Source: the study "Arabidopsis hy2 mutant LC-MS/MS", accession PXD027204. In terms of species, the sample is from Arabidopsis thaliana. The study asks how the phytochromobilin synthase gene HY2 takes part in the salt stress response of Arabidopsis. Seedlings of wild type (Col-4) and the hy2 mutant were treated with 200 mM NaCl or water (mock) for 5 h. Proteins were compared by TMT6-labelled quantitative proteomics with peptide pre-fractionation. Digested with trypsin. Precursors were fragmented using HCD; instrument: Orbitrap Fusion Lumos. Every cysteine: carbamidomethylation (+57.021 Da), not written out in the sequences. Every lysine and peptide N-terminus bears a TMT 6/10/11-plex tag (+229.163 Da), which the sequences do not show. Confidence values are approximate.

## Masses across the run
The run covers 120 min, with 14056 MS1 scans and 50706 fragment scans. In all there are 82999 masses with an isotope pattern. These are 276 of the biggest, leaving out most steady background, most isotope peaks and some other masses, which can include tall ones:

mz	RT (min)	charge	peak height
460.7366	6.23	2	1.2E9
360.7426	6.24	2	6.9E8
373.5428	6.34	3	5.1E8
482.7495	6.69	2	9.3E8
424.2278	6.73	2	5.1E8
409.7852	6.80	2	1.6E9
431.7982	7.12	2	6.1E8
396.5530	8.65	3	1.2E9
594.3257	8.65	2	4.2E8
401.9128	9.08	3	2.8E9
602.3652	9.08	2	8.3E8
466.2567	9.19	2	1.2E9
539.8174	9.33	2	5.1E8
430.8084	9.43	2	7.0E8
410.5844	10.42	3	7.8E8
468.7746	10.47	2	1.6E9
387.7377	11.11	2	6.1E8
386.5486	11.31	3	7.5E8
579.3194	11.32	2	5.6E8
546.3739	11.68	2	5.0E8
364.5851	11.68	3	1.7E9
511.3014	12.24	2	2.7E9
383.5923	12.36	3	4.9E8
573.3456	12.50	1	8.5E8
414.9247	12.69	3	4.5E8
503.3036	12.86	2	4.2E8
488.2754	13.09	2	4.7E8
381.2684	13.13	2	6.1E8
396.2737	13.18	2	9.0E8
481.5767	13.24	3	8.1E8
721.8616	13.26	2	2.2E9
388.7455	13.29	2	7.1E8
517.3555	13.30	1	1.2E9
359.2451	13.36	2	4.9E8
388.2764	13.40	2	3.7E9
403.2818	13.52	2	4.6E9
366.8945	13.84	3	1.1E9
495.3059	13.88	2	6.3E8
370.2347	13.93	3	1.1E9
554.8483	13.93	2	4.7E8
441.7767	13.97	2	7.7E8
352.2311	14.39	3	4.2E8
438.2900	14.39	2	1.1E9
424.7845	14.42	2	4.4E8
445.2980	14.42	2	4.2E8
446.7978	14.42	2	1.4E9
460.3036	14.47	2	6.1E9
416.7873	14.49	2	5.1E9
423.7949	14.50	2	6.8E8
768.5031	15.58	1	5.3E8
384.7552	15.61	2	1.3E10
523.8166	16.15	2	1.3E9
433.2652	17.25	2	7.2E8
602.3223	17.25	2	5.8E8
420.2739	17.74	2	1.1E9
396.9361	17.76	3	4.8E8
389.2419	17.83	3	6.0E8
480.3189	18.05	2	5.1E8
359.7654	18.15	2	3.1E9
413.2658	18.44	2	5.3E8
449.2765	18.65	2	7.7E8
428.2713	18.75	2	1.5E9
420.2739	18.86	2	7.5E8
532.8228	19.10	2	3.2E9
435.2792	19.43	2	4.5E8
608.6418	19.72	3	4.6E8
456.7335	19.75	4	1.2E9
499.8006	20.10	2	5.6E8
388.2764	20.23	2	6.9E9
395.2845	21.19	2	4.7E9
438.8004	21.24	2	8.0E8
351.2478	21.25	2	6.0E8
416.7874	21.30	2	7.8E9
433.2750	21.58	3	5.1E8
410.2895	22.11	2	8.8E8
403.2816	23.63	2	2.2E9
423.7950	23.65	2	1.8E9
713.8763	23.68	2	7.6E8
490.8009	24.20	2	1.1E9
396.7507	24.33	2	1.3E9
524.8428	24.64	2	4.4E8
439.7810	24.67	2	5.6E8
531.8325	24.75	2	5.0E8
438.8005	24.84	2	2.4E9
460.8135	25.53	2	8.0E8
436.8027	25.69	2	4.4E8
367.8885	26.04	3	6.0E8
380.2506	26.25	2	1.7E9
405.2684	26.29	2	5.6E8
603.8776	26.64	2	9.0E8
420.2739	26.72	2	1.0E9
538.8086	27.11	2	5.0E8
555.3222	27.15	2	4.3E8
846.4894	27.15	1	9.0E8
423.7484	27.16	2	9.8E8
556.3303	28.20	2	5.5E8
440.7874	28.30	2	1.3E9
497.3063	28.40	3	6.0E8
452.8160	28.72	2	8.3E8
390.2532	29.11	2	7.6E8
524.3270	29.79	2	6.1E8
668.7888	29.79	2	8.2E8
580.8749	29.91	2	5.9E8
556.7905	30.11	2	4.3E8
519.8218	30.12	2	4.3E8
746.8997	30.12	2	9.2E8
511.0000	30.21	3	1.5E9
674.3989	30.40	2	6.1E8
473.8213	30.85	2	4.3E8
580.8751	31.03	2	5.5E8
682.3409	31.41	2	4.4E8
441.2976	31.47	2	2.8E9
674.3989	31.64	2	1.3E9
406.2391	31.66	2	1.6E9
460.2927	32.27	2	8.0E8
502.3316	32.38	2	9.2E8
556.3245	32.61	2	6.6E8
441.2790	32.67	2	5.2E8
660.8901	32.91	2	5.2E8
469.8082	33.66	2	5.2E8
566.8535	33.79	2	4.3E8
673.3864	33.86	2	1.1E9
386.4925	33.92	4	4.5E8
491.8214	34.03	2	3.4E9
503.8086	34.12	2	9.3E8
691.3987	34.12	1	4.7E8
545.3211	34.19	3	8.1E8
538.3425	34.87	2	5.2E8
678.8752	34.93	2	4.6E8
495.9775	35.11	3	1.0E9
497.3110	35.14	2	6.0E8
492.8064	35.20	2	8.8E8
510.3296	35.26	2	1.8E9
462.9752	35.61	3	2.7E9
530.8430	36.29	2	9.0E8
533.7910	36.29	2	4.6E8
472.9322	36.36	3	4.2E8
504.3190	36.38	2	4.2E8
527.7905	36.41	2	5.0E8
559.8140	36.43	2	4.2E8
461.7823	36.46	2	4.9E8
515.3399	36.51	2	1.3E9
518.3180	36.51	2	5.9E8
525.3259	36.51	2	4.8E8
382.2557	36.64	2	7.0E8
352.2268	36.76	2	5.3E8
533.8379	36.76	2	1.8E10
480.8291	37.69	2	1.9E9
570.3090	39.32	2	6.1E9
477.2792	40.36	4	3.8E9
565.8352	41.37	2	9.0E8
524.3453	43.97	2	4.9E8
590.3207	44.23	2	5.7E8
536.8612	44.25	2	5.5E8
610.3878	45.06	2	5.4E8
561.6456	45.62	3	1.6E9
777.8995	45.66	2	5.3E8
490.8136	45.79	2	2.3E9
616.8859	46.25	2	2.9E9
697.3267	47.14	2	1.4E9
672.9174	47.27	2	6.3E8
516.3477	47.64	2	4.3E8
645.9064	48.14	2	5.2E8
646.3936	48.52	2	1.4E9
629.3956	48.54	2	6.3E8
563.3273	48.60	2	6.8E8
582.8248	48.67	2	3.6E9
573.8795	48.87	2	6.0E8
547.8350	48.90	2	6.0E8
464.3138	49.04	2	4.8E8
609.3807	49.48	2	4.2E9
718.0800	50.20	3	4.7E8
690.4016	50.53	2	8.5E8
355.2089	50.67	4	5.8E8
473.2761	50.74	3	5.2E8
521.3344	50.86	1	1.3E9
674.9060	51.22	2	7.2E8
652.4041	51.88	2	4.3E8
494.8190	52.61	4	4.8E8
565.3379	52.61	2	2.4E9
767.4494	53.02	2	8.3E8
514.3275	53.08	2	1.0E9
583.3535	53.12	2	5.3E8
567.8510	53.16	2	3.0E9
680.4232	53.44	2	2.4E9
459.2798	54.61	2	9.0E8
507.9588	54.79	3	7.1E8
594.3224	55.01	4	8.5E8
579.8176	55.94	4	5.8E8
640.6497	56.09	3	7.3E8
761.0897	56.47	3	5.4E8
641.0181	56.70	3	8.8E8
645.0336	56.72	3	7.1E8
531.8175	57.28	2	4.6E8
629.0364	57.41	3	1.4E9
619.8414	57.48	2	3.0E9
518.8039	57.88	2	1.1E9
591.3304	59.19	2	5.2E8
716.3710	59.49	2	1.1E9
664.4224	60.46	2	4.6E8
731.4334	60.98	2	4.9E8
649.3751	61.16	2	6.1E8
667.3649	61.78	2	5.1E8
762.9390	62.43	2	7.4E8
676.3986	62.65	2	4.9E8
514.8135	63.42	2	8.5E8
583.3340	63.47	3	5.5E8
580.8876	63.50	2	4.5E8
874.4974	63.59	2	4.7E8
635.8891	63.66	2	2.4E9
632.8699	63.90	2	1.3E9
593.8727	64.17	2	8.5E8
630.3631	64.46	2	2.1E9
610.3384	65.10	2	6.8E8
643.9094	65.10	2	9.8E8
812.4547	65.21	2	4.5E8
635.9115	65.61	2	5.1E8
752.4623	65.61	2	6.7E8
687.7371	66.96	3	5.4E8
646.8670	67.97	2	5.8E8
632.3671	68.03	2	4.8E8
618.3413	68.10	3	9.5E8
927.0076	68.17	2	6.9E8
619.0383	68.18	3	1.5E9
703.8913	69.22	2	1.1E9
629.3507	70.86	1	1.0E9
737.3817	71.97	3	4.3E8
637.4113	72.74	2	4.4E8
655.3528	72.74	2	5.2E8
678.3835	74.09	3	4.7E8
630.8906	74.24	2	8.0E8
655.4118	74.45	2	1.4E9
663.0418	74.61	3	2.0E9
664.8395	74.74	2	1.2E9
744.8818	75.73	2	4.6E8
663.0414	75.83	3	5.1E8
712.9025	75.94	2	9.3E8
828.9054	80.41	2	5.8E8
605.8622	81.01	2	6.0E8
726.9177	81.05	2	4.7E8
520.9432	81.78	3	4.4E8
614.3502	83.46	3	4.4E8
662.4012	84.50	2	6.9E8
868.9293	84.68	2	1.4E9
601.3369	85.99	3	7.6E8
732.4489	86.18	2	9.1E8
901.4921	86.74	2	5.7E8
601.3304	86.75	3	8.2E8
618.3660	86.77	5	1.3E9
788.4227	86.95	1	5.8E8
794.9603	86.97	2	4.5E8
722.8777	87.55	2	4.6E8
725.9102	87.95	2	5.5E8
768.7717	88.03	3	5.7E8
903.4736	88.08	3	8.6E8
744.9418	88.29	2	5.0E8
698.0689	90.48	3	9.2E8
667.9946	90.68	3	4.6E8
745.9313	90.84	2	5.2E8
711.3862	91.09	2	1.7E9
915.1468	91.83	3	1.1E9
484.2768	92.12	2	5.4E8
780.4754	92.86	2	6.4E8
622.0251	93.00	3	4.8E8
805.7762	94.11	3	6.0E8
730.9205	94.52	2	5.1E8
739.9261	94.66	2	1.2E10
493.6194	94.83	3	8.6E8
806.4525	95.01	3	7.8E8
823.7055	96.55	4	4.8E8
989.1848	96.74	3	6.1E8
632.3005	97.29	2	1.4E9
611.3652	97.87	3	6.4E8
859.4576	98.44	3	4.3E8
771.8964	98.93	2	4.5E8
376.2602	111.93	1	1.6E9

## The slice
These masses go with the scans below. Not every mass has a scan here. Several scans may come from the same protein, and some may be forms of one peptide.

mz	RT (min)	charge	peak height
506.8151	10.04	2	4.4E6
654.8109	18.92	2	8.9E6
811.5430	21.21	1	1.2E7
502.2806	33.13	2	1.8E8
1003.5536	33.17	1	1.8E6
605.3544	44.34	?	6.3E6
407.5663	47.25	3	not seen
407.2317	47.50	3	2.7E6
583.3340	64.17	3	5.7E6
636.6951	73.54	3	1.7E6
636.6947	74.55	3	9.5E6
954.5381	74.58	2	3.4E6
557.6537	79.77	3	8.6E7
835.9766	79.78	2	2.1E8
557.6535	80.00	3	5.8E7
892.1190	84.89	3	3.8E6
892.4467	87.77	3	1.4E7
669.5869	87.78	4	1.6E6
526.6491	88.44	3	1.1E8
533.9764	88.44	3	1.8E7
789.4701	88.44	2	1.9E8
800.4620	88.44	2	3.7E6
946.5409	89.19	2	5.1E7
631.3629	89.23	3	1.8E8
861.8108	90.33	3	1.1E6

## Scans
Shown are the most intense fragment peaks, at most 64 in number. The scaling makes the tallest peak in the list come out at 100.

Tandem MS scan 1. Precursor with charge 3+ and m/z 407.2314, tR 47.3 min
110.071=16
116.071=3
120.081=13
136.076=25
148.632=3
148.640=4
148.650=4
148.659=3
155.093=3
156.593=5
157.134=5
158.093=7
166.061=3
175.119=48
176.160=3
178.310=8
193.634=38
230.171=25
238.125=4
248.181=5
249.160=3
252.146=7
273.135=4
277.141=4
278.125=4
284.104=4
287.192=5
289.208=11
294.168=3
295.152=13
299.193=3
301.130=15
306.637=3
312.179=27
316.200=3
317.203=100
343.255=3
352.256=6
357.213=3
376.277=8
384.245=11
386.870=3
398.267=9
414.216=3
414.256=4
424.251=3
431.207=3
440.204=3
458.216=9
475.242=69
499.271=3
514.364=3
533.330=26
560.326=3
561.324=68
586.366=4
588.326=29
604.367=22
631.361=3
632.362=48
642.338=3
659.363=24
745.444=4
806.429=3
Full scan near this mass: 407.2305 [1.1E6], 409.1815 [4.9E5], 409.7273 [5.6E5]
Top hit: SPFAIYHR 99%
From: Ferredoxin-dependent glutamate synthase 1, chloroplastic/mitochondrial (GLU1, Q9ZNZ7) (or a close relative)
Annotation:
  317.20 b1
  475.24 y3
  561.32 b3
  632.36 b4
  175.12 y1
  588.33 y4
  312.18 y2
  533.33 a3
  230.17 tag ion
  136.08 imm(Y)
  659.36 y5
  604.37 a4
  110.07 imm(H)
  301.13 int. YH
  295.15 y2-NH3
  120.08 imm(F)
  289.21 a1
  458.22 y3-NH3
  158.09 y1-NH3
  156.59 y2++
  414.26 b2
  273.14 int. YH-CO
  745.44 b5
  238.13 y3++
  294.17 y2-H2O
  642.34 y5-NH3
  806.43 y6
  414.22 int. IYH

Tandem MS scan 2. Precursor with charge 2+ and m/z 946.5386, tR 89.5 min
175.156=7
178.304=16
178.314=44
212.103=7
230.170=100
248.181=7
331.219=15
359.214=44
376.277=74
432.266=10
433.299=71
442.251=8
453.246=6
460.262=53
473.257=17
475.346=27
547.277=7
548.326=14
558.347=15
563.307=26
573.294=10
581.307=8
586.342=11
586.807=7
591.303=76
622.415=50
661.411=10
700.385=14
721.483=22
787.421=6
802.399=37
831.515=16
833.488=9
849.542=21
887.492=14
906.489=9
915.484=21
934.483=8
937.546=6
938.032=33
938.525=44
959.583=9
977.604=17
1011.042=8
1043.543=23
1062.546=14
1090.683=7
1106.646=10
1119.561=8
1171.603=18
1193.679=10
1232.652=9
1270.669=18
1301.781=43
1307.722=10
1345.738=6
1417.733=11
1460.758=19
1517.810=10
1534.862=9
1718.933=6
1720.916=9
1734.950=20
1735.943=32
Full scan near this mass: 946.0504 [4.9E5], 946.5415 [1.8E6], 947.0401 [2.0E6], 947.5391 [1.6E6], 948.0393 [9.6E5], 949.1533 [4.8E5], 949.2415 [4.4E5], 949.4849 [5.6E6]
Top hit: ETMPNIQQVFVK 99%
From: Ferredoxin-dependent glutamate synthase 1, chloroplastic/mitochondrial (GLU1, Q9ZNZ7)
Annotation:
  230.17 tag ion
  591.30 b3
  376.28 y1
  460.26 b2
  622.42 y3
  938.53 p-NH3++ iso1
  359.21 b1
  1301.78 y9
  802.40 b5
  938.03 p-NH3++
  475.35 y2
  563.31 a3
  1043.54 b7
  721.48 y4
  915.48 b6
  849.54 y5
  1171.60 b8
  1270.67 b9
  977.60 y6
  331.22 a1
  887.49 a6
  1417.73 b10
  432.27 a2
  573.29 b3-H2O
  442.25 b2-H2O
  581.31 int. PNIQQ
  212.10 int. PN
  1090.68 y7
  453.25 int. PNIQ
  937.55 p-H2O++

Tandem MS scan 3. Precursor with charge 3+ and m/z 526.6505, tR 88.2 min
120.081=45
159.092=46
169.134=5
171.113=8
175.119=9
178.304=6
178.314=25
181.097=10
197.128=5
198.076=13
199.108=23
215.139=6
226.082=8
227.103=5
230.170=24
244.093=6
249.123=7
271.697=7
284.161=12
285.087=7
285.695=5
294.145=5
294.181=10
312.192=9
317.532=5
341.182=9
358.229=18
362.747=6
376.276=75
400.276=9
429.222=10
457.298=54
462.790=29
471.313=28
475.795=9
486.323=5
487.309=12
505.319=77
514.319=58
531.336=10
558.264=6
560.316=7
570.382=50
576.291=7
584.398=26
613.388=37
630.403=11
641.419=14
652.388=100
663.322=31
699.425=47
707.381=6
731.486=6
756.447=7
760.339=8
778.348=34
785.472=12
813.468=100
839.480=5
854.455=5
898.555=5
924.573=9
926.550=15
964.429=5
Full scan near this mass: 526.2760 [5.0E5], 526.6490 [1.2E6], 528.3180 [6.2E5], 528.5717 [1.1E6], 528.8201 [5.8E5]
Top hit: QVIENIFEK 99%
From: Ferredoxin-dependent glutamate synthase 1, chloroplastic/mitochondrial (GLU1, Q9ZNZ7)
Annotation:
  813.47 b5
  652.39 y3
  505.32 y2
  376.28 y1
  457.30 b2
  570.38 b3
  699.43 b4
  120.08 imm(F)
  230.17 tag ion
  358.23 b1
  926.55 b6
  785.47 a5
  487.31 y2-H2O
  226.08 int. EN-H2O
  244.09 int. EN
  898.56 a6

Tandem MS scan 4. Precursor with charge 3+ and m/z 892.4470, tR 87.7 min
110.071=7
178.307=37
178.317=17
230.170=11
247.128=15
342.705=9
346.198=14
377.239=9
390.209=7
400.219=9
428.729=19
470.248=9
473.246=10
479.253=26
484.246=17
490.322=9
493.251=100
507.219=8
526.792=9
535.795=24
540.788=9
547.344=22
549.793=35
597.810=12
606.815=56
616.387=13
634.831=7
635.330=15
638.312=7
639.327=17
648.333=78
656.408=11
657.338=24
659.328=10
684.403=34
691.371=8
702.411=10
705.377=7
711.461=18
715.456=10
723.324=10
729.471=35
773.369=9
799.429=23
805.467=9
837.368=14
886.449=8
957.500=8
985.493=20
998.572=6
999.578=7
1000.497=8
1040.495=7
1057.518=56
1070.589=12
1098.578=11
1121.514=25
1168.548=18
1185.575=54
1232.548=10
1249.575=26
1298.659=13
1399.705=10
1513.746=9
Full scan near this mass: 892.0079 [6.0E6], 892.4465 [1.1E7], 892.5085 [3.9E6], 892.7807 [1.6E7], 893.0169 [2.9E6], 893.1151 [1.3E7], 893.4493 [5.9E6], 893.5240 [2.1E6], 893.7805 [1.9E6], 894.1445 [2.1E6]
Top hit: FLGHN(deam)GEINTIQGNLNWM(ox)QSR 85%; else FLGHN(deam)GEINTIQGNLNW(ox)MQSR 10%
Localization is not certain.
From: Ferredoxin-dependent glutamate synthase 1, chloroplastic/mitochondrial (GLU1, Q9ZNZ7)
Annotation (top candidate):
  493.25 b7++
  648.33 b10-H2O++
  1057.52 y9-CH4SO
  606.82 b9++
  1185.58 y10-CH4SO
  549.79 b8++
  684.40 b4
  1249.58 y10
  1121.51 y9
  657.34 b10++
  799.43 b5
  547.34 b3
  985.49 b7
  428.73 b6++
  484.25 b7-H2O++
  837.37 y6
  1298.66 y11-CH4SO
  597.81 b9-H2O++
  1070.59 a8
  230.17 tag ion
  656.41 a4
  1098.58 b8
  1232.55 y10-NH3
  1399.71 y12-CH4SO
  473.25 y4-CH4SO
  659.33 y5-CH4SO
  723.32 y5
  1513.75 y13-CH4SO
  773.37 y6-CH4SO
  342.71 b4++
  377.24 b1
  400.22 b5++
  540.79 b8-H2O++
  490.32 b2
  886.45 p-H2O+++
  957.50 a7
  1000.50 y8-CH4SO
  110.07 imm(H)
  390.21 y3

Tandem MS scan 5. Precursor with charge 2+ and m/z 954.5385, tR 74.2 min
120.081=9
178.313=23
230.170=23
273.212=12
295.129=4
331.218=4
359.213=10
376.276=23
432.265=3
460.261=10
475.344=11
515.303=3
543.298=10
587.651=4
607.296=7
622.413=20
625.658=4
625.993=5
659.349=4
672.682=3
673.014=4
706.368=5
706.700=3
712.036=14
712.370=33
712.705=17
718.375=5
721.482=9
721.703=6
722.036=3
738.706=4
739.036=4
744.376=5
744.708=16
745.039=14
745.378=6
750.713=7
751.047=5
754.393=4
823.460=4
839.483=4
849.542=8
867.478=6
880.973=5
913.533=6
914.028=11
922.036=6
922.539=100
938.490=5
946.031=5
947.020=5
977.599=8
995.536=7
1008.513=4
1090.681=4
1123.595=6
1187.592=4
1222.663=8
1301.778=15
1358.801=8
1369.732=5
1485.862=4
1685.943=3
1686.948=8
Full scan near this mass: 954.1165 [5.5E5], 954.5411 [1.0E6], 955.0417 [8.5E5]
Against scan 2, this peptide measures about 16.00 Da heavier. Recurring here: scan 2's y1, y2, y3, y4, y5, y6, y7 and y9. Shifted by that mass: that scan's b3 to 607.30, b8 to 1187.59.
Top hit: ETM(ox)PNIQQVFVK 99%
From: Ferredoxin-dependent glutamate synthase 1, chloroplastic/mitochondrial (GLU1, Q9ZNZ7)
Annotation:
  922.54 p-CH4SO++
  230.17 tag ion
  376.28 y1
  622.41 y3
  1301.78 y9
  475.34 y2
  359.21 b1
  543.30 b3-CH4SO
  460.26 b2
  721.48 y4
  120.08 imm(F)
  977.60 y6
  1222.66 b9-CH4SO
  849.54 y5
  607.30 b3
  995.54 b7-CH4SO
  867.48 b6-CH4SO
  1123.60 b8-CH4SO
  946.03 p-NH3++
  1369.73 b10-CH4SO
  754.39 b5-CH4SO
  331.22 a1
  1187.59 b8
  1090.68 y7
  1485.86 y11-CH4SO
  432.27 a2

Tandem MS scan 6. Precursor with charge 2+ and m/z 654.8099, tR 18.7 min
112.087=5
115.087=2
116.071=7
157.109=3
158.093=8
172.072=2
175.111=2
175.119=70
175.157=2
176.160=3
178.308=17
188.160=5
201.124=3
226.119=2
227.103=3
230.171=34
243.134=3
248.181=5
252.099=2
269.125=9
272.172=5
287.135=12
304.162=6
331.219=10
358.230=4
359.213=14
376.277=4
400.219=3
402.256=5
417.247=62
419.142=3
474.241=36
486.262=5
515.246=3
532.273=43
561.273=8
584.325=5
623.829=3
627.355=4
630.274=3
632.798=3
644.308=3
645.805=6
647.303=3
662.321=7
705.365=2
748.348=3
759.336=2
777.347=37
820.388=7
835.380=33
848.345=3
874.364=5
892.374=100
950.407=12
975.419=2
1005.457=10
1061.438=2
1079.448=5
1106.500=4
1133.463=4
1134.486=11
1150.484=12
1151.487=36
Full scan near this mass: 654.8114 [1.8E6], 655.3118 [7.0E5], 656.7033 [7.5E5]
Top hit: EDSTDDIER 99%
From: Ferredoxin-dependent glutamate synthase 1, chloroplastic/mitochondrial (GLU1, Q9ZNZ7)
Annotation:
  892.37 b6
  175.12 y1
  417.25 y3
  532.27 y4
  777.35 b5
  474.24 b2
  230.17 tag ion
  835.38 y7
  359.21 b1
  950.41 y8
  287.14 y2-NH3
  331.22 a1
  1005.46 b7
  561.27 b3
  158.09 y1-NH3
  662.32 b4
  304.16 y2
  645.81 p-H2O++
  112.09 imm(R-NH3)
  874.36 b6-H2O
  419.14 int. DSTD
  644.31 b4-H2O
  647.30 y5
  400.22 y3-NH3
  748.35 y6
  515.25 y4-NH3
  243.13 int. IE
  157.11 y1-H2O
  630.27 y5-NH3
  759.34 b5-H2O

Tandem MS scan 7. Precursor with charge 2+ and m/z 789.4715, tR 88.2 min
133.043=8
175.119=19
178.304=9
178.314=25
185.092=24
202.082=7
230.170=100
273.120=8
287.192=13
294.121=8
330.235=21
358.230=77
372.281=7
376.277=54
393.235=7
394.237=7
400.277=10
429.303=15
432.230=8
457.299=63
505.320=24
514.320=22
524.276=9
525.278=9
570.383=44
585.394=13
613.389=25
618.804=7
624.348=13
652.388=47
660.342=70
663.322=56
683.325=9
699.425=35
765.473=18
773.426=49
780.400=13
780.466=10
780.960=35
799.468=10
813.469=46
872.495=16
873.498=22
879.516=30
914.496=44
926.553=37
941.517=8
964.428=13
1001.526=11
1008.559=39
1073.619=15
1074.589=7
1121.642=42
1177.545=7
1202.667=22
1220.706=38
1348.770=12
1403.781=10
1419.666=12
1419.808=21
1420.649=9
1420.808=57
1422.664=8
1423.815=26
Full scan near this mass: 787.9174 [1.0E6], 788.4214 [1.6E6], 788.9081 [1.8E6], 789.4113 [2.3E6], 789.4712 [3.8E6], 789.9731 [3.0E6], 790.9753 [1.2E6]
Same neutral mass as scan 3, in a different charge state and at about the same time. Recurring here: scan 3's b2, b3, b4, b5, b6, y1, y2 and y3.
Top hit: QVIENIFEK 99%
From: Ferredoxin-dependent glutamate synthase 1, chloroplastic/mitochondrial (GLU1, Q9ZNZ7)
Annotation:
  230.17 tag ion
  358.23 b1
  457.30 b2
  376.28 y1
  652.39 y3
  813.47 b5
  570.38 b3
  1121.64 y7
  1008.56 y6
  1220.71 y8
  926.55 b6
  699.43 b4
  780.96 p-NH3++
  879.52 y5
  505.32 y2
  1202.67 b8
  330.24 a1
  765.47 y4
  429.30 a2
  1073.62 b7
  780.47 p-H2O++

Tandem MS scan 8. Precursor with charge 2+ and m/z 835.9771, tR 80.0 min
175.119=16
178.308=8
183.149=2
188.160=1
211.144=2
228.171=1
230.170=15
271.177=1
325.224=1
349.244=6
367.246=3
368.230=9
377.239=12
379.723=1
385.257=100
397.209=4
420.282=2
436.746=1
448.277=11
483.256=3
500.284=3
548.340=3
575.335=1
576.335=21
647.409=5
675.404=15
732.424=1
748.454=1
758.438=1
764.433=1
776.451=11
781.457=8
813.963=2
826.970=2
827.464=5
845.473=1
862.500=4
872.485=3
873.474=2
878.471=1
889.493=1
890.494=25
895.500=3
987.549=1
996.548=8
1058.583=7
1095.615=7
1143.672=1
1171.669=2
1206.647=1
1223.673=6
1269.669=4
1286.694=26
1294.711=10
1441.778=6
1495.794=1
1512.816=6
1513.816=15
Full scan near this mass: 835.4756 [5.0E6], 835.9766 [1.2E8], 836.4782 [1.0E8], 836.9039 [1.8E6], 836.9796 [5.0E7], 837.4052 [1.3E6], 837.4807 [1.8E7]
Top hit: FAQVTNPAIDPLR 99%
From: Ferredoxin-dependent glutamate synthase 1, chloroplastic/mitochondrial (GLU1, Q9ZNZ7) (or a close relative)
Annotation:
  385.26 y3
  1286.69 b10
  890.49 b6
  576.34 b3
  175.12 y1
  230.17 tag ion
  675.40 b4
  377.24 b1
  448.28 b2
  776.45 b5
  1294.71 y12
  368.23 y3-NH3
  996.55 y9
  781.46 y7
  1058.58 b8
  1095.62 y10
  349.24 a1
  1223.67 y11
  647.41 a4
  827.46 p-NH3++
  397.21 int. PAID
  1269.67 b10-NH3
  862.50 a6
  483.26 y4-NH3
  872.49 b6-H2O
  895.50 y8
  548.34 a3
  367.25 y3-H2O
  500.28 y4
  211.14 int. PL
  1171.67 b9
  873.47 b6-NH3
  420.28 a2
  826.97 p-H2O++
  183.15 int. PL-CO
  1206.65 y11-NH3
  764.43 y7-NH3
  878.47 y8-NH3
  987.55 b7
  271.18 y2-NH3
  758.44 b5-H2O
  1143.67 a9
  748.45 a5

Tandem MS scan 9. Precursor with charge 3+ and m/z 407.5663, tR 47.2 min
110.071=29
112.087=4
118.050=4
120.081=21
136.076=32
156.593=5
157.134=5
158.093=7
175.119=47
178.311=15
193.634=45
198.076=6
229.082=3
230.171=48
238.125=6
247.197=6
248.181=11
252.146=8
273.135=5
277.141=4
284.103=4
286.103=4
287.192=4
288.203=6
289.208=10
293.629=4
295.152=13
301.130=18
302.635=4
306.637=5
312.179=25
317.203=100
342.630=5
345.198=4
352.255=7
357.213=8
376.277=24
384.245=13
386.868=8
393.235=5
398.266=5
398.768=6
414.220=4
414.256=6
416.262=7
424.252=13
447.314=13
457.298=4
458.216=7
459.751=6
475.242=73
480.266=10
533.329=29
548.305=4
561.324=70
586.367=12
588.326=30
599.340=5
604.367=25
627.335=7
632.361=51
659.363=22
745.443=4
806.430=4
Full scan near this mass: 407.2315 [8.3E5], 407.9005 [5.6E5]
Top hit: SPFAIYHR with an M+1 precursor 99%
From: Ferredoxin-dependent glutamate synthase 1, chloroplastic/mitochondrial (GLU1, Q9ZNZ7) (or a close relative)
Annotation:
  317.20 b1
  475.24 y3
  561.32 b3
  632.36 b4
  230.17 tag ion
  175.12 y1
  136.08 imm(Y)
  588.33 y4
  533.33 a3
  110.07 imm(H)
  604.37 a4
  312.18 y2
  659.36 y5
  120.08 imm(F)
  301.13 int. YH
  295.15 y2-NH3
  289.21 a1
  458.22 y3-NH3
  158.09 y1-NH3
  414.26 b2
  238.13 y3++
  273.14 int. YH-CO
  156.59 y2++
  806.43 y6
  112.09 imm(R-NH3)
  745.44 b5

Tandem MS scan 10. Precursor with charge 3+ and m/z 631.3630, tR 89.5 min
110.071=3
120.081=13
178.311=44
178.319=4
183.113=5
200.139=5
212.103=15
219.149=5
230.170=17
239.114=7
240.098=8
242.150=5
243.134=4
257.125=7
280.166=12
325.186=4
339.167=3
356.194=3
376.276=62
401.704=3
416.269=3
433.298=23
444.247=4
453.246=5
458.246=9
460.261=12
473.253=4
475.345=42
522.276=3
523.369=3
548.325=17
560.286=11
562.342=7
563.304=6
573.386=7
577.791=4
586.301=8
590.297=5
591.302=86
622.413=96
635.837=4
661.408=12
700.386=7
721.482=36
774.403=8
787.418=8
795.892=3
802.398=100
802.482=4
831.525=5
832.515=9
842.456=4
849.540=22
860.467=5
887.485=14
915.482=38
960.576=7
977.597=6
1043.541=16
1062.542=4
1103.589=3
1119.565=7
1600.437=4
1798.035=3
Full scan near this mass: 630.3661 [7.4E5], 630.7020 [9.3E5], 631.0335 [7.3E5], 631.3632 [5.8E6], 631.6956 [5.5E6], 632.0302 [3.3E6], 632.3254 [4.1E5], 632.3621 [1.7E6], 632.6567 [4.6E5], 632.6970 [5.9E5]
The same neutral mass as scan 2, in a different charge state and at about the same time. The peaks in common include that scan's b6, b7, y1, y2, y3, y4, y5 and y6.
Top hit: ETMPNIQQVFVK 99%
From: Ferredoxin-dependent glutamate synthase 1, chloroplastic/mitochondrial (GLU1, Q9ZNZ7)
Annotation:
  802.40 b5
  622.41 y3
  591.30 b3
  376.28 y1
  475.35 y2
  915.48 b6
  721.48 y4
  849.54 y5
  230.17 tag ion
  1043.54 b7
  212.10 int. PN
  887.49 a6
  120.08 imm(F)
  460.26 b2
  832.52 y5-NH3
  774.40 a5
  960.58 y6-NH3
  257.13 int. QQ
  563.30 a3
  977.60 y6
  242.15 int. IQ
  453.25 int. PNIQ
  325.19 int. PNI
  356.19 int. NIQ

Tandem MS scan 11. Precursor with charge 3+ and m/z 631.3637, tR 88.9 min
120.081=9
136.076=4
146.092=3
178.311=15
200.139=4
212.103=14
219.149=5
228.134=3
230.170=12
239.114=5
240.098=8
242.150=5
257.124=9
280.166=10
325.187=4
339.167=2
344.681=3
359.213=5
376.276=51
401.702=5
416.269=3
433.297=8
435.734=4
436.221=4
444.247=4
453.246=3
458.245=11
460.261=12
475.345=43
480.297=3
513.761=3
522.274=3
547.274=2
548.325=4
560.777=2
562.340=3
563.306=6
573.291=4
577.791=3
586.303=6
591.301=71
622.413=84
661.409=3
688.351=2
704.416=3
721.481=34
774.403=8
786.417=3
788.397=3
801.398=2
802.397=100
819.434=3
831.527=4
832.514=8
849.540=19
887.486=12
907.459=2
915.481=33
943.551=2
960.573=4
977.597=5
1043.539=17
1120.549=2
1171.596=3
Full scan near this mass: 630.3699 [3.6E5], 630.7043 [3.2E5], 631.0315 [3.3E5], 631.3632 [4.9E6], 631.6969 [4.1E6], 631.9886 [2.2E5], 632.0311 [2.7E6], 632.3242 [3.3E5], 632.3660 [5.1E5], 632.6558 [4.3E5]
Same precursor as scan 10. The peaks in common include scan 10's b6, b7, y1, y2, y3, y4, y5 and y6.
Top hit: ETMPNIQQVFVK 99%
From: Ferredoxin-dependent glutamate synthase 1, chloroplastic/mitochondrial (GLU1, Q9ZNZ7)
Annotation:
  802.40 b5
  622.41 y3
  591.30 b3
  376.28 y1
  475.35 y2
  721.48 y4
  915.48 b6
  849.54 y5
  1043.54 b7
  212.10 int. PN
  460.26 b2
  230.17 tag ion
  887.49 a6
  120.08 imm(F)
  257.12 int. QQ
  774.40 a5
  832.51 y5-NH3
  563.31 a3
  359.21 b1
  977.60 y6
  242.15 int. IQ
  573.29 b3-H2O
  960.57 y6-NH3
  200.14 int. NI-CO
  325.19 int. PNI
  1171.60 b8
  453.25 int. PNIQ
  228.13 int. NI
  688.35 b4

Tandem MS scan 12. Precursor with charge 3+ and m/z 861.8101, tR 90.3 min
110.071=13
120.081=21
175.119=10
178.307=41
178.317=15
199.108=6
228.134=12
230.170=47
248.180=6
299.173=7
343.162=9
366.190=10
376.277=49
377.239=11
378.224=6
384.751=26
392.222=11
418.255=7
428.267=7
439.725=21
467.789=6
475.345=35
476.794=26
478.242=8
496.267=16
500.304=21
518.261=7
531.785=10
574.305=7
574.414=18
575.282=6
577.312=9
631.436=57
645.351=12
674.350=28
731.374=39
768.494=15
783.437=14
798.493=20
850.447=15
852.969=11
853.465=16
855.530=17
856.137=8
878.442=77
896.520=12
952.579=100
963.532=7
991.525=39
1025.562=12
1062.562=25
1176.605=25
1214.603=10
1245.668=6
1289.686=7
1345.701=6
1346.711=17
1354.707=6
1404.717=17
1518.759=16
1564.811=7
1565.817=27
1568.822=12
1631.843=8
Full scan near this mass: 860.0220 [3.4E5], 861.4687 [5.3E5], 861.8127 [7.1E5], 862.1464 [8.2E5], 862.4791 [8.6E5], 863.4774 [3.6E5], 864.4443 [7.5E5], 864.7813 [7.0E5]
Top hit: GACGVGFIANLDNIPSHGVVK 99%
From: Ferredoxin-dependent glutamate synthase 1, chloroplastic/mitochondrial (GLU1, Q9ZNZ7)
Annotation:
  952.58 y7
  878.44 b7
  631.44 y4
  376.28 y1
  230.17 tag ion
  991.53 b8
  731.37 b6
  475.35 y2
  674.35 b5
  476.79 y7++
  384.75 y5++
  1062.56 b9
  1176.61 b10
  120.08 imm(F)
  574.41 y3
  1404.72 b12
  855.53 y6
  1518.76 b13
  768.49 y5
  850.45 a7
  110.07 imm(H)
  228.13 int. NL
  343.16 int. NLD
  577.31 int. PSHGVV
  856.14 p-NH3+++
  1631.84 b14
  478.24 int. PSHGV
  963.53 a8
  1289.69 b11
  299.17 int. IAN
  518.26 b3
  428.27 y6++
  575.28 b4
  467.79 y7-H2O++

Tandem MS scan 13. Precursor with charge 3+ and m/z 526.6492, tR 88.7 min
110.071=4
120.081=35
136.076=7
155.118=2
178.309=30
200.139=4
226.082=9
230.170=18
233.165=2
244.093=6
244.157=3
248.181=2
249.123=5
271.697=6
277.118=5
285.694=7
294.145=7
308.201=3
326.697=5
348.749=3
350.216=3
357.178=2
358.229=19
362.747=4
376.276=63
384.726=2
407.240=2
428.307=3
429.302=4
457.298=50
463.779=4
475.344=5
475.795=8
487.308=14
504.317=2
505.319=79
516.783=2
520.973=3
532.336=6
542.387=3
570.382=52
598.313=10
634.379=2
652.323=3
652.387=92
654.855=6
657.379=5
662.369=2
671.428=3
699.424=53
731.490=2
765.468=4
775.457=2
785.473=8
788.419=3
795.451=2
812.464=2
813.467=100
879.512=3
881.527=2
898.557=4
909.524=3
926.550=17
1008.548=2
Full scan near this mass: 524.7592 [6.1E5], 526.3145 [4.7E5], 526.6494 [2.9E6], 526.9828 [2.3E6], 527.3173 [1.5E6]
Same neutral mass as scan 7, in a different charge state. Shared peaks include scan 7's b5, b6, y1, y2, y3, y4, y5 and y6.
Top hit: QVIENIFEK 99%
From: Ferredoxin-dependent glutamate synthase 1, chloroplastic/mitochondrial (GLU1, Q9ZNZ7)
Annotation:
  813.47 b5
  652.39 y3
  505.32 y2
  376.28 y1
  699.42 b4
  570.38 b3
  457.30 b2
  120.08 imm(F)
  358.23 b1
  230.17 tag ion
  926.55 b6
  487.31 y2-H2O
  226.08 int. EN-H2O
  785.47 a5
  244.09 int. EN
  249.12 int. FE-CO
  326.70 y3++
  277.12 int. FE
  429.30 a2
  898.56 a6
  765.47 y4
  909.52 b6-NH3
  542.39 a3
  671.43 a4
  879.51 y5
  520.97 p-NH3+++
  244.16 y2-H2O++
  634.38 y3-H2O
  795.45 b5-H2O
  357.18 int. IEN
  1008.55 y6

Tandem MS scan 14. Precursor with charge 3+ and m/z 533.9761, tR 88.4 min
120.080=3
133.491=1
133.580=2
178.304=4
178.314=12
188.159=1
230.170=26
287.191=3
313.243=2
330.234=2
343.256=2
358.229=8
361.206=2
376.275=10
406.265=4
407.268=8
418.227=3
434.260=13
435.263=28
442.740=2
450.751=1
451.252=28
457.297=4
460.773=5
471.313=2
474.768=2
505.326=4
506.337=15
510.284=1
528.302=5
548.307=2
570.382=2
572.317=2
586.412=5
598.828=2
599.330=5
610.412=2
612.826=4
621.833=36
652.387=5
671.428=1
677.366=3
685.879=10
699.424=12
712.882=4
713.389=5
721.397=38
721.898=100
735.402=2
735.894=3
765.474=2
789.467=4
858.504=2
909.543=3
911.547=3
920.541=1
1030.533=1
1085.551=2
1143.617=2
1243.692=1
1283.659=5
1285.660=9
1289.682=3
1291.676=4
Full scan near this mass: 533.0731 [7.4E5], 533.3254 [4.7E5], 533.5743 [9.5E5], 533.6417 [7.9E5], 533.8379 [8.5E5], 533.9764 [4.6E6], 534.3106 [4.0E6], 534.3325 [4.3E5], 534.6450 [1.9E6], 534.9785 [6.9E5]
Compared with scan 3, the neutral mass is about 21.98 Da heavier. Shared peaks include that scan's b1, b2, b3, y1, y2 and y3. Moved by the same mass: that scan's b4 to 721.40.
Top hit: QVIENIFEK and a sodium ion in place of a proton (+21.982 Da), position not fixed by the fragments 90%
From: Ferredoxin-dependent glutamate synthase 1, chloroplastic/mitochondrial (GLU1, Q9ZNZ7)
Annotation:
  721.40 b4
  230.17 tag ion
  376.28 y1
  358.23 b1
  652.39 y3
  528.30 p-NH3+++
  457.30 b2
  505.33 y2
  120.08 imm(F)
  570.38 b3
  572.32 y7++
  765.47 y4
  1143.62 y7
  330.23 a1
  1030.53 y6

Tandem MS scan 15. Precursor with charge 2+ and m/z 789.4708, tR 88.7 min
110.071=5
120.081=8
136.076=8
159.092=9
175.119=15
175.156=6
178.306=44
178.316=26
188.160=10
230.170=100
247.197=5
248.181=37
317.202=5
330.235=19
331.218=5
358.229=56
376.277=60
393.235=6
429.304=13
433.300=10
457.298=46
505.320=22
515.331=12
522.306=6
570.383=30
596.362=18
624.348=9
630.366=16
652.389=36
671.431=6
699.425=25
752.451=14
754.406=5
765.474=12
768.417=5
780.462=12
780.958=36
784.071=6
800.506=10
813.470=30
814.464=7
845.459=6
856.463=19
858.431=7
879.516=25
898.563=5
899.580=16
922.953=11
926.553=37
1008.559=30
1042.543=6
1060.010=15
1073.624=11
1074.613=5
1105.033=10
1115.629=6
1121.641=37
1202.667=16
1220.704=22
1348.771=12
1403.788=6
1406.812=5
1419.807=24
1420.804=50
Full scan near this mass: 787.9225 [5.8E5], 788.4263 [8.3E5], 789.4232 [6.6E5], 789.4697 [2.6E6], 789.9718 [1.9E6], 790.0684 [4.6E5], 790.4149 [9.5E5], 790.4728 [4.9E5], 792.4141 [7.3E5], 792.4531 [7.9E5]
Same neutral mass as scan 13, in a different charge state and at about the same time. Shared peaks include scan 13's b5, b6, y1, y2, y3, y4, y5 and y6.
Top hit: QVIENIFEK 99%
From: Ferredoxin-dependent glutamate synthase 1, chloroplastic/mitochondrial (GLU1, Q9ZNZ7)
Annotation:
  230.17 tag ion
  376.28 y1
  358.23 b1
  457.30 b2
  1121.64 y7
  926.55 b6
  780.96 p-NH3++
  652.39 y3
  813.47 b5
  1008.56 y6
  570.38 b3
  879.52 y5
  699.43 b4
  505.32 y2
  1220.70 y8
  330.24 a1
  1202.67 b8
  429.30 a2
  765.47 y4
  780.46 p-H2O++
  1073.62 b7
  120.08 imm(F)
  671.43 a4
  898.56 a6

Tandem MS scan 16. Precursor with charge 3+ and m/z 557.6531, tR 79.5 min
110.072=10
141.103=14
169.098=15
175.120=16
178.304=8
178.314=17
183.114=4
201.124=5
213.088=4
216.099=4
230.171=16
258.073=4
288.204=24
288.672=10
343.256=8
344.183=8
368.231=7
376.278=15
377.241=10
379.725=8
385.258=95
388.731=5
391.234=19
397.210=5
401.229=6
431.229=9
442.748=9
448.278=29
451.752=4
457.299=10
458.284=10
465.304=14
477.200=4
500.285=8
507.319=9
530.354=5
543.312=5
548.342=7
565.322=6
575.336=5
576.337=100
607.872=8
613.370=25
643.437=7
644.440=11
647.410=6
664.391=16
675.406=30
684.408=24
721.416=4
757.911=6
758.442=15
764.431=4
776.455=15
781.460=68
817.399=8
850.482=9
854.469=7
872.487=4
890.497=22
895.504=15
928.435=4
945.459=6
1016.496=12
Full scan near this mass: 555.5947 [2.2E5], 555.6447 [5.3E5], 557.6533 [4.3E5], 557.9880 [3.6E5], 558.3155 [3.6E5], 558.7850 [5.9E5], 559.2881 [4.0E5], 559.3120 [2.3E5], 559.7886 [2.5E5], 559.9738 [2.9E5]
Same neutral mass as scan 8, at another charge and at about the same time. The peaks in common include scan 8's b4, b5, b6, y1, y3, y4, y7 and y8.
Top hit: FAQVTNPAIDPLR 99%
From: Ferredoxin-dependent glutamate synthase 1, chloroplastic/mitochondrial (GLU1, Q9ZNZ7) (or a close relative)
Annotation:
  576.34 b3
  385.26 y3
  781.46 y7
  675.41 b4
  448.28 b2
  613.37 y5
  288.20 y2
  684.41 y6
  890.50 b6
  391.23 y7++
  230.17 tag ion
  175.12 y1
  895.50 y8
  758.44 b5-H2O
  776.46 b5
  169.10 int. PA
  141.10 int. PA-CO
  377.24 b1
  500.29 y4
  368.23 y3-NH3
  548.34 a3
  647.41 a4
  397.21 int. PAID
  201.12 int. VT
  183.11 int. VT-H2O
  213.09 int. DP
  872.49 b6-H2O
  764.43 y7-NH3
  216.10 int. TN

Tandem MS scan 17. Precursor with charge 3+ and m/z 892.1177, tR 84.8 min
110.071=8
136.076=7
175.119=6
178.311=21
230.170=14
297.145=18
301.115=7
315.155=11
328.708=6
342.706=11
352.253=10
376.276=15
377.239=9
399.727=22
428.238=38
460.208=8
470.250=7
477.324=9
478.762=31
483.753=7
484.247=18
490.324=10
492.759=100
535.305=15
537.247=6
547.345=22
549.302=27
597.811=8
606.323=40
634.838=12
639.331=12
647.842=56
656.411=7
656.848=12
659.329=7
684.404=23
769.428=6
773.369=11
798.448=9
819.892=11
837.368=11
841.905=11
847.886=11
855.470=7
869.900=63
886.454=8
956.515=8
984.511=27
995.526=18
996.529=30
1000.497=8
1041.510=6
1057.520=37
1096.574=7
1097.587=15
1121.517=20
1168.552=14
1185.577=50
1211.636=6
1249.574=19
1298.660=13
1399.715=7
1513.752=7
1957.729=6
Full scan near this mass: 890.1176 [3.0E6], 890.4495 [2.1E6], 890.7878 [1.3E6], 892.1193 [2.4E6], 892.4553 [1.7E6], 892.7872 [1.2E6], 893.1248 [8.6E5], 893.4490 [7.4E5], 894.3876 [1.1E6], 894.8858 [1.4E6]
Compared with scan 4, the neutral mass is about 0.99 Da lighter. Recurring here: that scan's b1, b2, b3, b4, b4++, y6, y9 and y10. Moved by the same mass, divided by the ion's charge: scan 4's b5 to 798.45, b5++ to 399.73, b6++ to 428.24, b7 to 984.51, b7++ to 492.76.
Top hit: FLGHNGEINTIQGNLNWM(ox)QSR 99%
From: Ferredoxin-dependent glutamate synthase 1, chloroplastic/mitochondrial (GLU1, Q9ZNZ7)
Annotation:
  492.76 b7++
  647.84 b10-H2O++
  1185.58 y10-CH4SO
  606.32 b9++
  428.24 b6++
  1057.52 y9-CH4SO
  984.51 b7
  549.30 b8++
  684.40 b4
  399.73 b5++
  547.35 b3
  1121.52 y9
  1249.57 y10
  484.25 b7-NH3++
  1097.59 b8
  230.17 tag ion
  1298.66 y11-CH4SO
  656.85 b10++
  837.37 y6
  773.37 y6-CH4SO
  342.71 b4++
  490.32 b2
  798.45 b5
  377.24 b1
  886.45 y7-CH4SO
  1000.50 y8-CH4SO
  597.81 b9-NH3++
  956.52 a7
  110.07 imm(H)
  1513.75 y13-CH4SO
  483.75 b7-H2O++
  656.41 a4
  1399.72 y12-CH4SO
  301.12 int. NGE
  855.47 b6
  659.33 y5-CH4SO
  1211.64 b9
  175.12 y1
  537.25 y4

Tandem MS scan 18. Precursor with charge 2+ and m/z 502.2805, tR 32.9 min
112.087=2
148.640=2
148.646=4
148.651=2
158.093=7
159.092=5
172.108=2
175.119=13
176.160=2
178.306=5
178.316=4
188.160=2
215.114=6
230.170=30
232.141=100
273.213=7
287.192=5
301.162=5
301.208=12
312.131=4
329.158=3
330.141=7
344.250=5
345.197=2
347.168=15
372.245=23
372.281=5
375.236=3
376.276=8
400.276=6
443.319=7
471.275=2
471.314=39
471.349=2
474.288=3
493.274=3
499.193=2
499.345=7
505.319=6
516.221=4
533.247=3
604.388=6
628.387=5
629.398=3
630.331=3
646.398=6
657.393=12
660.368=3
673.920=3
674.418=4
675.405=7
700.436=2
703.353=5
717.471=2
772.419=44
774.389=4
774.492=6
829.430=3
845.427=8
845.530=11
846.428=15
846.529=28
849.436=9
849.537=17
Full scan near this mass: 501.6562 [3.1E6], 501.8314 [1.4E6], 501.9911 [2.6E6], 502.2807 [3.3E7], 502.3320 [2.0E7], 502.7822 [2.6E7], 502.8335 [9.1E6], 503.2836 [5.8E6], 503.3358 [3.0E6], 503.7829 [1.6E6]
Top hit: AAVWN(deam)GR 99%
From: Ferredoxin-dependent glutamate synthase 1, chloroplastic/mitochondrial (GLU1, Q9ZNZ7)
Annotation:
  232.14 y2
  772.42 b5
  471.31 b3
  230.17 tag ion
  372.25 b2
  347.17 y3
  175.12 y1
  657.39 b4
  301.21 b1
  330.14 y3-NH3
  273.21 a1
  158.09 y1-NH3
  443.32 a3
  215.11 y2-NH3
  159.09 imm(W)
  344.25 a2
  703.35 y6
  516.22 y4-NH3
  629.40 a4
  533.25 y4
  329.16 y3-H2O
  493.27 p-H2O++
  112.09 imm(R-NH3)

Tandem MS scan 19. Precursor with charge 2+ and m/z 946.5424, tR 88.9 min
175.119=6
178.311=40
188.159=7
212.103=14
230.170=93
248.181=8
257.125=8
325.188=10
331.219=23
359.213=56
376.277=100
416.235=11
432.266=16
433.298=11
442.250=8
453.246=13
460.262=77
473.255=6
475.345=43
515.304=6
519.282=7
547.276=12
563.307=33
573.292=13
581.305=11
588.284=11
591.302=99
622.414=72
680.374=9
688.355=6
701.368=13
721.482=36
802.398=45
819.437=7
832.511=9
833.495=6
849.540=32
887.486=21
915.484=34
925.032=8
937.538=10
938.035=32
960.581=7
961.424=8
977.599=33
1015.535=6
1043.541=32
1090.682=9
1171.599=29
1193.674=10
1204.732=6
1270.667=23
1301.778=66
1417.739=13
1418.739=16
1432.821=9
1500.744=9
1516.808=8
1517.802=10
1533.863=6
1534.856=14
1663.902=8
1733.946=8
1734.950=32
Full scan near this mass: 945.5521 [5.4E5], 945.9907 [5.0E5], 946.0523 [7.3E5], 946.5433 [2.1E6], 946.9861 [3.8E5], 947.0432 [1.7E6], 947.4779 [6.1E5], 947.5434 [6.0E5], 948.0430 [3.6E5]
Same neutral mass as scan 11, in a different charge state and at about the same time. Recurring here: that scan's b7, b8, y1, y2, y3, y4, y5 and y6.
Top hit: ETMPNIQQVFVK 99%
From: Ferredoxin-dependent glutamate synthase 1, chloroplastic/mitochondrial (GLU1, Q9ZNZ7)
Annotation:
  376.28 y1
  591.30 b3
  230.17 tag ion
  460.26 b2
  622.41 y3
  1301.78 y9
  359.21 b1
  802.40 b5
  475.35 y2
  721.48 y4
  915.48 b6
  563.31 a3
  977.60 y6
  849.54 y5
  1043.54 b7
  938.04 p-NH3++
  1171.60 b8
  1270.67 b9
  331.22 a1
  887.49 a6
  1418.74 b10 iso1
  432.27 a2
  212.10 int. PN
  453.25 int. PNIQ
  573.29 b3-H2O
  1417.74 b10
  581.31 int. PNIQQ
  325.19 int. PNI
  937.54 p-H2O++
  1517.80 b11 iso1
  832.51 y5-NH3
  1432.82 y10
  680.37 int. PNIQQV
  1090.68 y7
  1516.81 b11
  257.13 int. QQ
  442.25 b2-H2O
  960.58 y6-NH3
  1533.86 y11
  688.36 b4
  1204.73 y8

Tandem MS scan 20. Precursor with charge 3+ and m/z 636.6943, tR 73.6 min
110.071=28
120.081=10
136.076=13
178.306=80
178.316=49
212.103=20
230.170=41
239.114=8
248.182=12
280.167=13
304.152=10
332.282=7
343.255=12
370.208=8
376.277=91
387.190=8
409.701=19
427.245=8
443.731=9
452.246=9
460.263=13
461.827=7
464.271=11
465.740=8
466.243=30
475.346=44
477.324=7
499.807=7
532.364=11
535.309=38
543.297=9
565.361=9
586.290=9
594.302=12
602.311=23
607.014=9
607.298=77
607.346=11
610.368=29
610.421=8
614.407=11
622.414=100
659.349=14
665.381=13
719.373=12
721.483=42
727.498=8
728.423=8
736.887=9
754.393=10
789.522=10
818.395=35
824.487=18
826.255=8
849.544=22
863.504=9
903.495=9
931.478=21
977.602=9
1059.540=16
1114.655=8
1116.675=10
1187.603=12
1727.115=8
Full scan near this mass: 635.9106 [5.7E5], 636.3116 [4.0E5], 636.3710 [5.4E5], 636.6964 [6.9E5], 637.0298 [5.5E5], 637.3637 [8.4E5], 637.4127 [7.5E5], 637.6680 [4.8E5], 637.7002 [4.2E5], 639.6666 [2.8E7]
The same neutral mass as scan 5, at another charge. Shared peaks include that scan's b3, b8, y1, y2, y3, y4, y5 and y6.
Top hit: ETM(ox)PNIQQVFVK 99%
From: Ferredoxin-dependent glutamate synthase 1, chloroplastic/mitochondrial (GLU1, Q9ZNZ7)
Annotation:
  622.41 y3
  376.28 y1
  607.30 b3
  475.35 y2
  721.48 y4
  230.17 tag ion
  818.40 b5
  849.54 y5
  931.48 b6
  1059.54 b7
  460.26 b2
  1187.60 b8
  754.39 b5-CH4SO
  120.08 imm(F)
  977.60 y6
  543.30 b3-CH4SO
  370.21 int. IQQ

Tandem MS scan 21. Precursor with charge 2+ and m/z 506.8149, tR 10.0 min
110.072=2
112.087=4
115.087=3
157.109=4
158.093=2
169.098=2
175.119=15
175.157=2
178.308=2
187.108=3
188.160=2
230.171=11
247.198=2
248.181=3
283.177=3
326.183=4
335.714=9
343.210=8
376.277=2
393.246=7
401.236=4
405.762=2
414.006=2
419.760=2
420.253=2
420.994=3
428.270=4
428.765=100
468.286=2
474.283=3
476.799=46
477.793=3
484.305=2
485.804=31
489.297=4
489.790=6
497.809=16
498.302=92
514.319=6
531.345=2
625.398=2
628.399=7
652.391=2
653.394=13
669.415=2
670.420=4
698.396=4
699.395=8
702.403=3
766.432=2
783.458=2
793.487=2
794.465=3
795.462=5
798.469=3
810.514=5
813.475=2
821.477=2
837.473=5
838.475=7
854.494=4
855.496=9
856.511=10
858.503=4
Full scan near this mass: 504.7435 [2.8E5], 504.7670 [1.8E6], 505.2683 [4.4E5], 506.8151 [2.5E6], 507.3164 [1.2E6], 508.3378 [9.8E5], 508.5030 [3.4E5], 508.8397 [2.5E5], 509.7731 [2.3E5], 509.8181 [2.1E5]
Top hit: NGLRPAR 85%
From: Ferredoxin-dependent glutamate synthase 1, chloroplastic/mitochondrial (GLU1, Q9ZNZ7) (or a close relative)
Annotation:
  498.30 p-NH3++
  497.81 p-H2O++
  175.12 y1
  653.39 b4-NH3
  230.17 tag ion
  335.71 b4++
  343.21 y3
  514.32 b3
  326.18 y3-NH3
  670.42 b4
  401.24 b2
  157.11 y1-H2O
  112.09 imm(R-NH3)
  419.76 b6++
  652.39 y6-NH3
  158.09 y1-NH3
  669.42 y6

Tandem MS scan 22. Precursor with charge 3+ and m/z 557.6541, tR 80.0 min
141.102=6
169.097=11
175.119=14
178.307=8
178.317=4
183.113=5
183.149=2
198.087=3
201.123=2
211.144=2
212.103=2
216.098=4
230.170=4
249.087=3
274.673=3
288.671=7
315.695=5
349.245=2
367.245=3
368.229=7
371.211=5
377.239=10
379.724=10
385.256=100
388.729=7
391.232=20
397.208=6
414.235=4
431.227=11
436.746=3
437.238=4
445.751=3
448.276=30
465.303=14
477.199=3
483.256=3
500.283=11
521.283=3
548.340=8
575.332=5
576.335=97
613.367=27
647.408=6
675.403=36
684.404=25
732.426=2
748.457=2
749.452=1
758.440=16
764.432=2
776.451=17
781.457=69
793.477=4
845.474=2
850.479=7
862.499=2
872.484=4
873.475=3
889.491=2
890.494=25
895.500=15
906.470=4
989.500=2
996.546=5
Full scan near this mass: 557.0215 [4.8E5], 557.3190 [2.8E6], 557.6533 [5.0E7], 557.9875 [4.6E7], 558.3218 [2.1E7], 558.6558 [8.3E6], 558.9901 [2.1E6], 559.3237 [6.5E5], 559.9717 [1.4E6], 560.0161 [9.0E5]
The same neutral mass as scan 8, in a different charge state and at about the same time. Shared peaks include scan 8's b5, b6, y1, y3, y4, y7, y8 and y9.
Top hit: FAQVTNPAIDPLR 99%
From: Ferredoxin-dependent glutamate synthase 1, chloroplastic/mitochondrial (GLU1, Q9ZNZ7) (or a close relative)
Annotation:
  385.26 y3
  576.34 b3
  781.46 y7
  675.40 b4
  448.28 b2
  613.37 y5
  684.40 y6
  890.49 b6
  391.23 y7++
  776.45 b5
  758.44 b5-H2O
  895.50 y8
  175.12 y1
  500.28 y4
  169.10 int. PA
  377.24 b1
  548.34 a3
  368.23 y3-NH3
  397.21 int. PAID
  141.10 int. PA-CO
  647.41 a4
  183.11 int. VT-H2O
  996.55 y9
  230.17 tag ion
  216.10 int. TN
  872.48 b6-H2O
  873.48 b6-NH3
  367.25 y3-H2O
  483.26 y4-NH3
  198.09 int. TN-H2O
  764.43 y7-NH3
  349.25 a1
  862.50 a6
  183.15 int. PL-CO
  212.10 int. NP
  201.12 int. VT
  748.46 a5
  211.14 int. PL

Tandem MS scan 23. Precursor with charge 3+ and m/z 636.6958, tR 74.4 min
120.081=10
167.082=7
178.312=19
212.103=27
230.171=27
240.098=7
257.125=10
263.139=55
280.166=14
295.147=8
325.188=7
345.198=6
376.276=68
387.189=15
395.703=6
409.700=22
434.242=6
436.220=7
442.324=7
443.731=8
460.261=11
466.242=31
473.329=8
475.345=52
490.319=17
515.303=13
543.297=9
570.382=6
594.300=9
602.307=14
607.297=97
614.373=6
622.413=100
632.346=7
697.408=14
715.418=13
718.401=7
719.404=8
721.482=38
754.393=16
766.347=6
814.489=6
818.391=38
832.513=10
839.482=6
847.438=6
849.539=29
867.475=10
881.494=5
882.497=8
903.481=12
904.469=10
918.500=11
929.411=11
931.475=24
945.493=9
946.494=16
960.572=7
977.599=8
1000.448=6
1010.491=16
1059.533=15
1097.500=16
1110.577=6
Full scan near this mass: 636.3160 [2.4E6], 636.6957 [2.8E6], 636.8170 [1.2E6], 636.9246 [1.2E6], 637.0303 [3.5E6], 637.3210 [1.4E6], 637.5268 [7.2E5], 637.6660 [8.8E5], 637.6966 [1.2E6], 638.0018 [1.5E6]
Same neutral mass as scan 5, in a different charge state and at about the same time. Shared peaks include scan 5's b2, b3, y1, y2, y3, y4, y5 and y6.
Top hit: ETM(ox)PNIQQVFVK 99%
From: Ferredoxin-dependent glutamate synthase 1, chloroplastic/mitochondrial (GLU1, Q9ZNZ7)
Annotation:
  622.41 y3
  607.30 b3
  376.28 y1
  475.35 y2
  721.48 y4
  818.39 b5
  849.54 y5
  230.17 tag ion
  212.10 int. PN
  931.48 b6
  754.39 b5-CH4SO
  1059.53 b7
  903.48 a6
  460.26 b2
  257.13 int. QQ
  867.48 b6-CH4SO
  832.51 y5-NH3
  120.08 imm(F)
  543.30 b3-CH4SO
  977.60 y6
  325.19 int. PNI
  960.57 y6-NH3

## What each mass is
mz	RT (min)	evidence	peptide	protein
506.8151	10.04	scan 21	NGLRPAR	GLU1 (or a close relative)
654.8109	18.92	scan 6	EDSTDDIER	GLU1
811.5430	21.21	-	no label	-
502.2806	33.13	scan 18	AAVWN(deam)GR	GLU1
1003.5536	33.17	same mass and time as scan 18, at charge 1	AAVWN(deam)GR	GLU1
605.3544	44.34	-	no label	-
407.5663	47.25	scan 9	SPFAIYHR with an M+1 precursor	GLU1 (or a close relative)
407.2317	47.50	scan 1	SPFAIYHR	GLU1 (or a close relative)
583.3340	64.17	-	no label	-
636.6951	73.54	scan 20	ETM(ox)PNIQQVFVK	GLU1
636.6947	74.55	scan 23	ETM(ox)PNIQQVFVK	GLU1
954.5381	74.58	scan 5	ETM(ox)PNIQQVFVK	GLU1
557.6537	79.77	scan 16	FAQVTNPAIDPLR	GLU1 (or a close relative)
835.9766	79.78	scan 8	FAQVTNPAIDPLR	GLU1 (or a close relative)
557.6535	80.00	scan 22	FAQVTNPAIDPLR	GLU1 (or a close relative)
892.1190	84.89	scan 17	FLGHNGEINTIQGNLNWM(ox)QSR	GLU1
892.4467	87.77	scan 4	FLGHN(deam)GEINTIQGNLNWM(ox)QSR (site uncertain)	GLU1
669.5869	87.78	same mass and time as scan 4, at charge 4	FLGHN(deam)GEINTIQGNLNWM(ox)QSR (site uncertain)	GLU1
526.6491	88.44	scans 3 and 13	QVIENIFEK	GLU1
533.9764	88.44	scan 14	QVIENIFEK + a sodium ion in place of a proton (+21.982 Da) (site open)	GLU1
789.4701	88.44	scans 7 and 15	QVIENIFEK	GLU1
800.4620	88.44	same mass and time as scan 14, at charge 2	QVIENIFEK, carrying a sodium ion in place of a proton (+21.982 Da) at an undetermined site	GLU1
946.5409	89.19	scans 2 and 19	ETMPNIQQVFVK	GLU1
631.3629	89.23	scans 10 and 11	ETMPNIQQVFVK	GLU1
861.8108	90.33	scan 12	GACGVGFIANLDNIPSHGVVK	GLU1

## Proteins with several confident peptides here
- Scans 1, 2, 3, 4, 5, 6, 7, 8, 9, 10, 11, 12, 13, 14, 15, 16, 17, 18, 19, 20, 21, 22 and 23: 9 peptides of Ferredoxin-dependent glutamate synthase 1, chloroplastic/mitochondrial (GLU1, Q9ZNZ7). These scans cover residues 104-124, 196-204, 228-239, 243-251, 308-315, 333-353, 359-365, 457-463 and 608-620 of its 1622 residues. 3 of the peptides could also come from a close relative.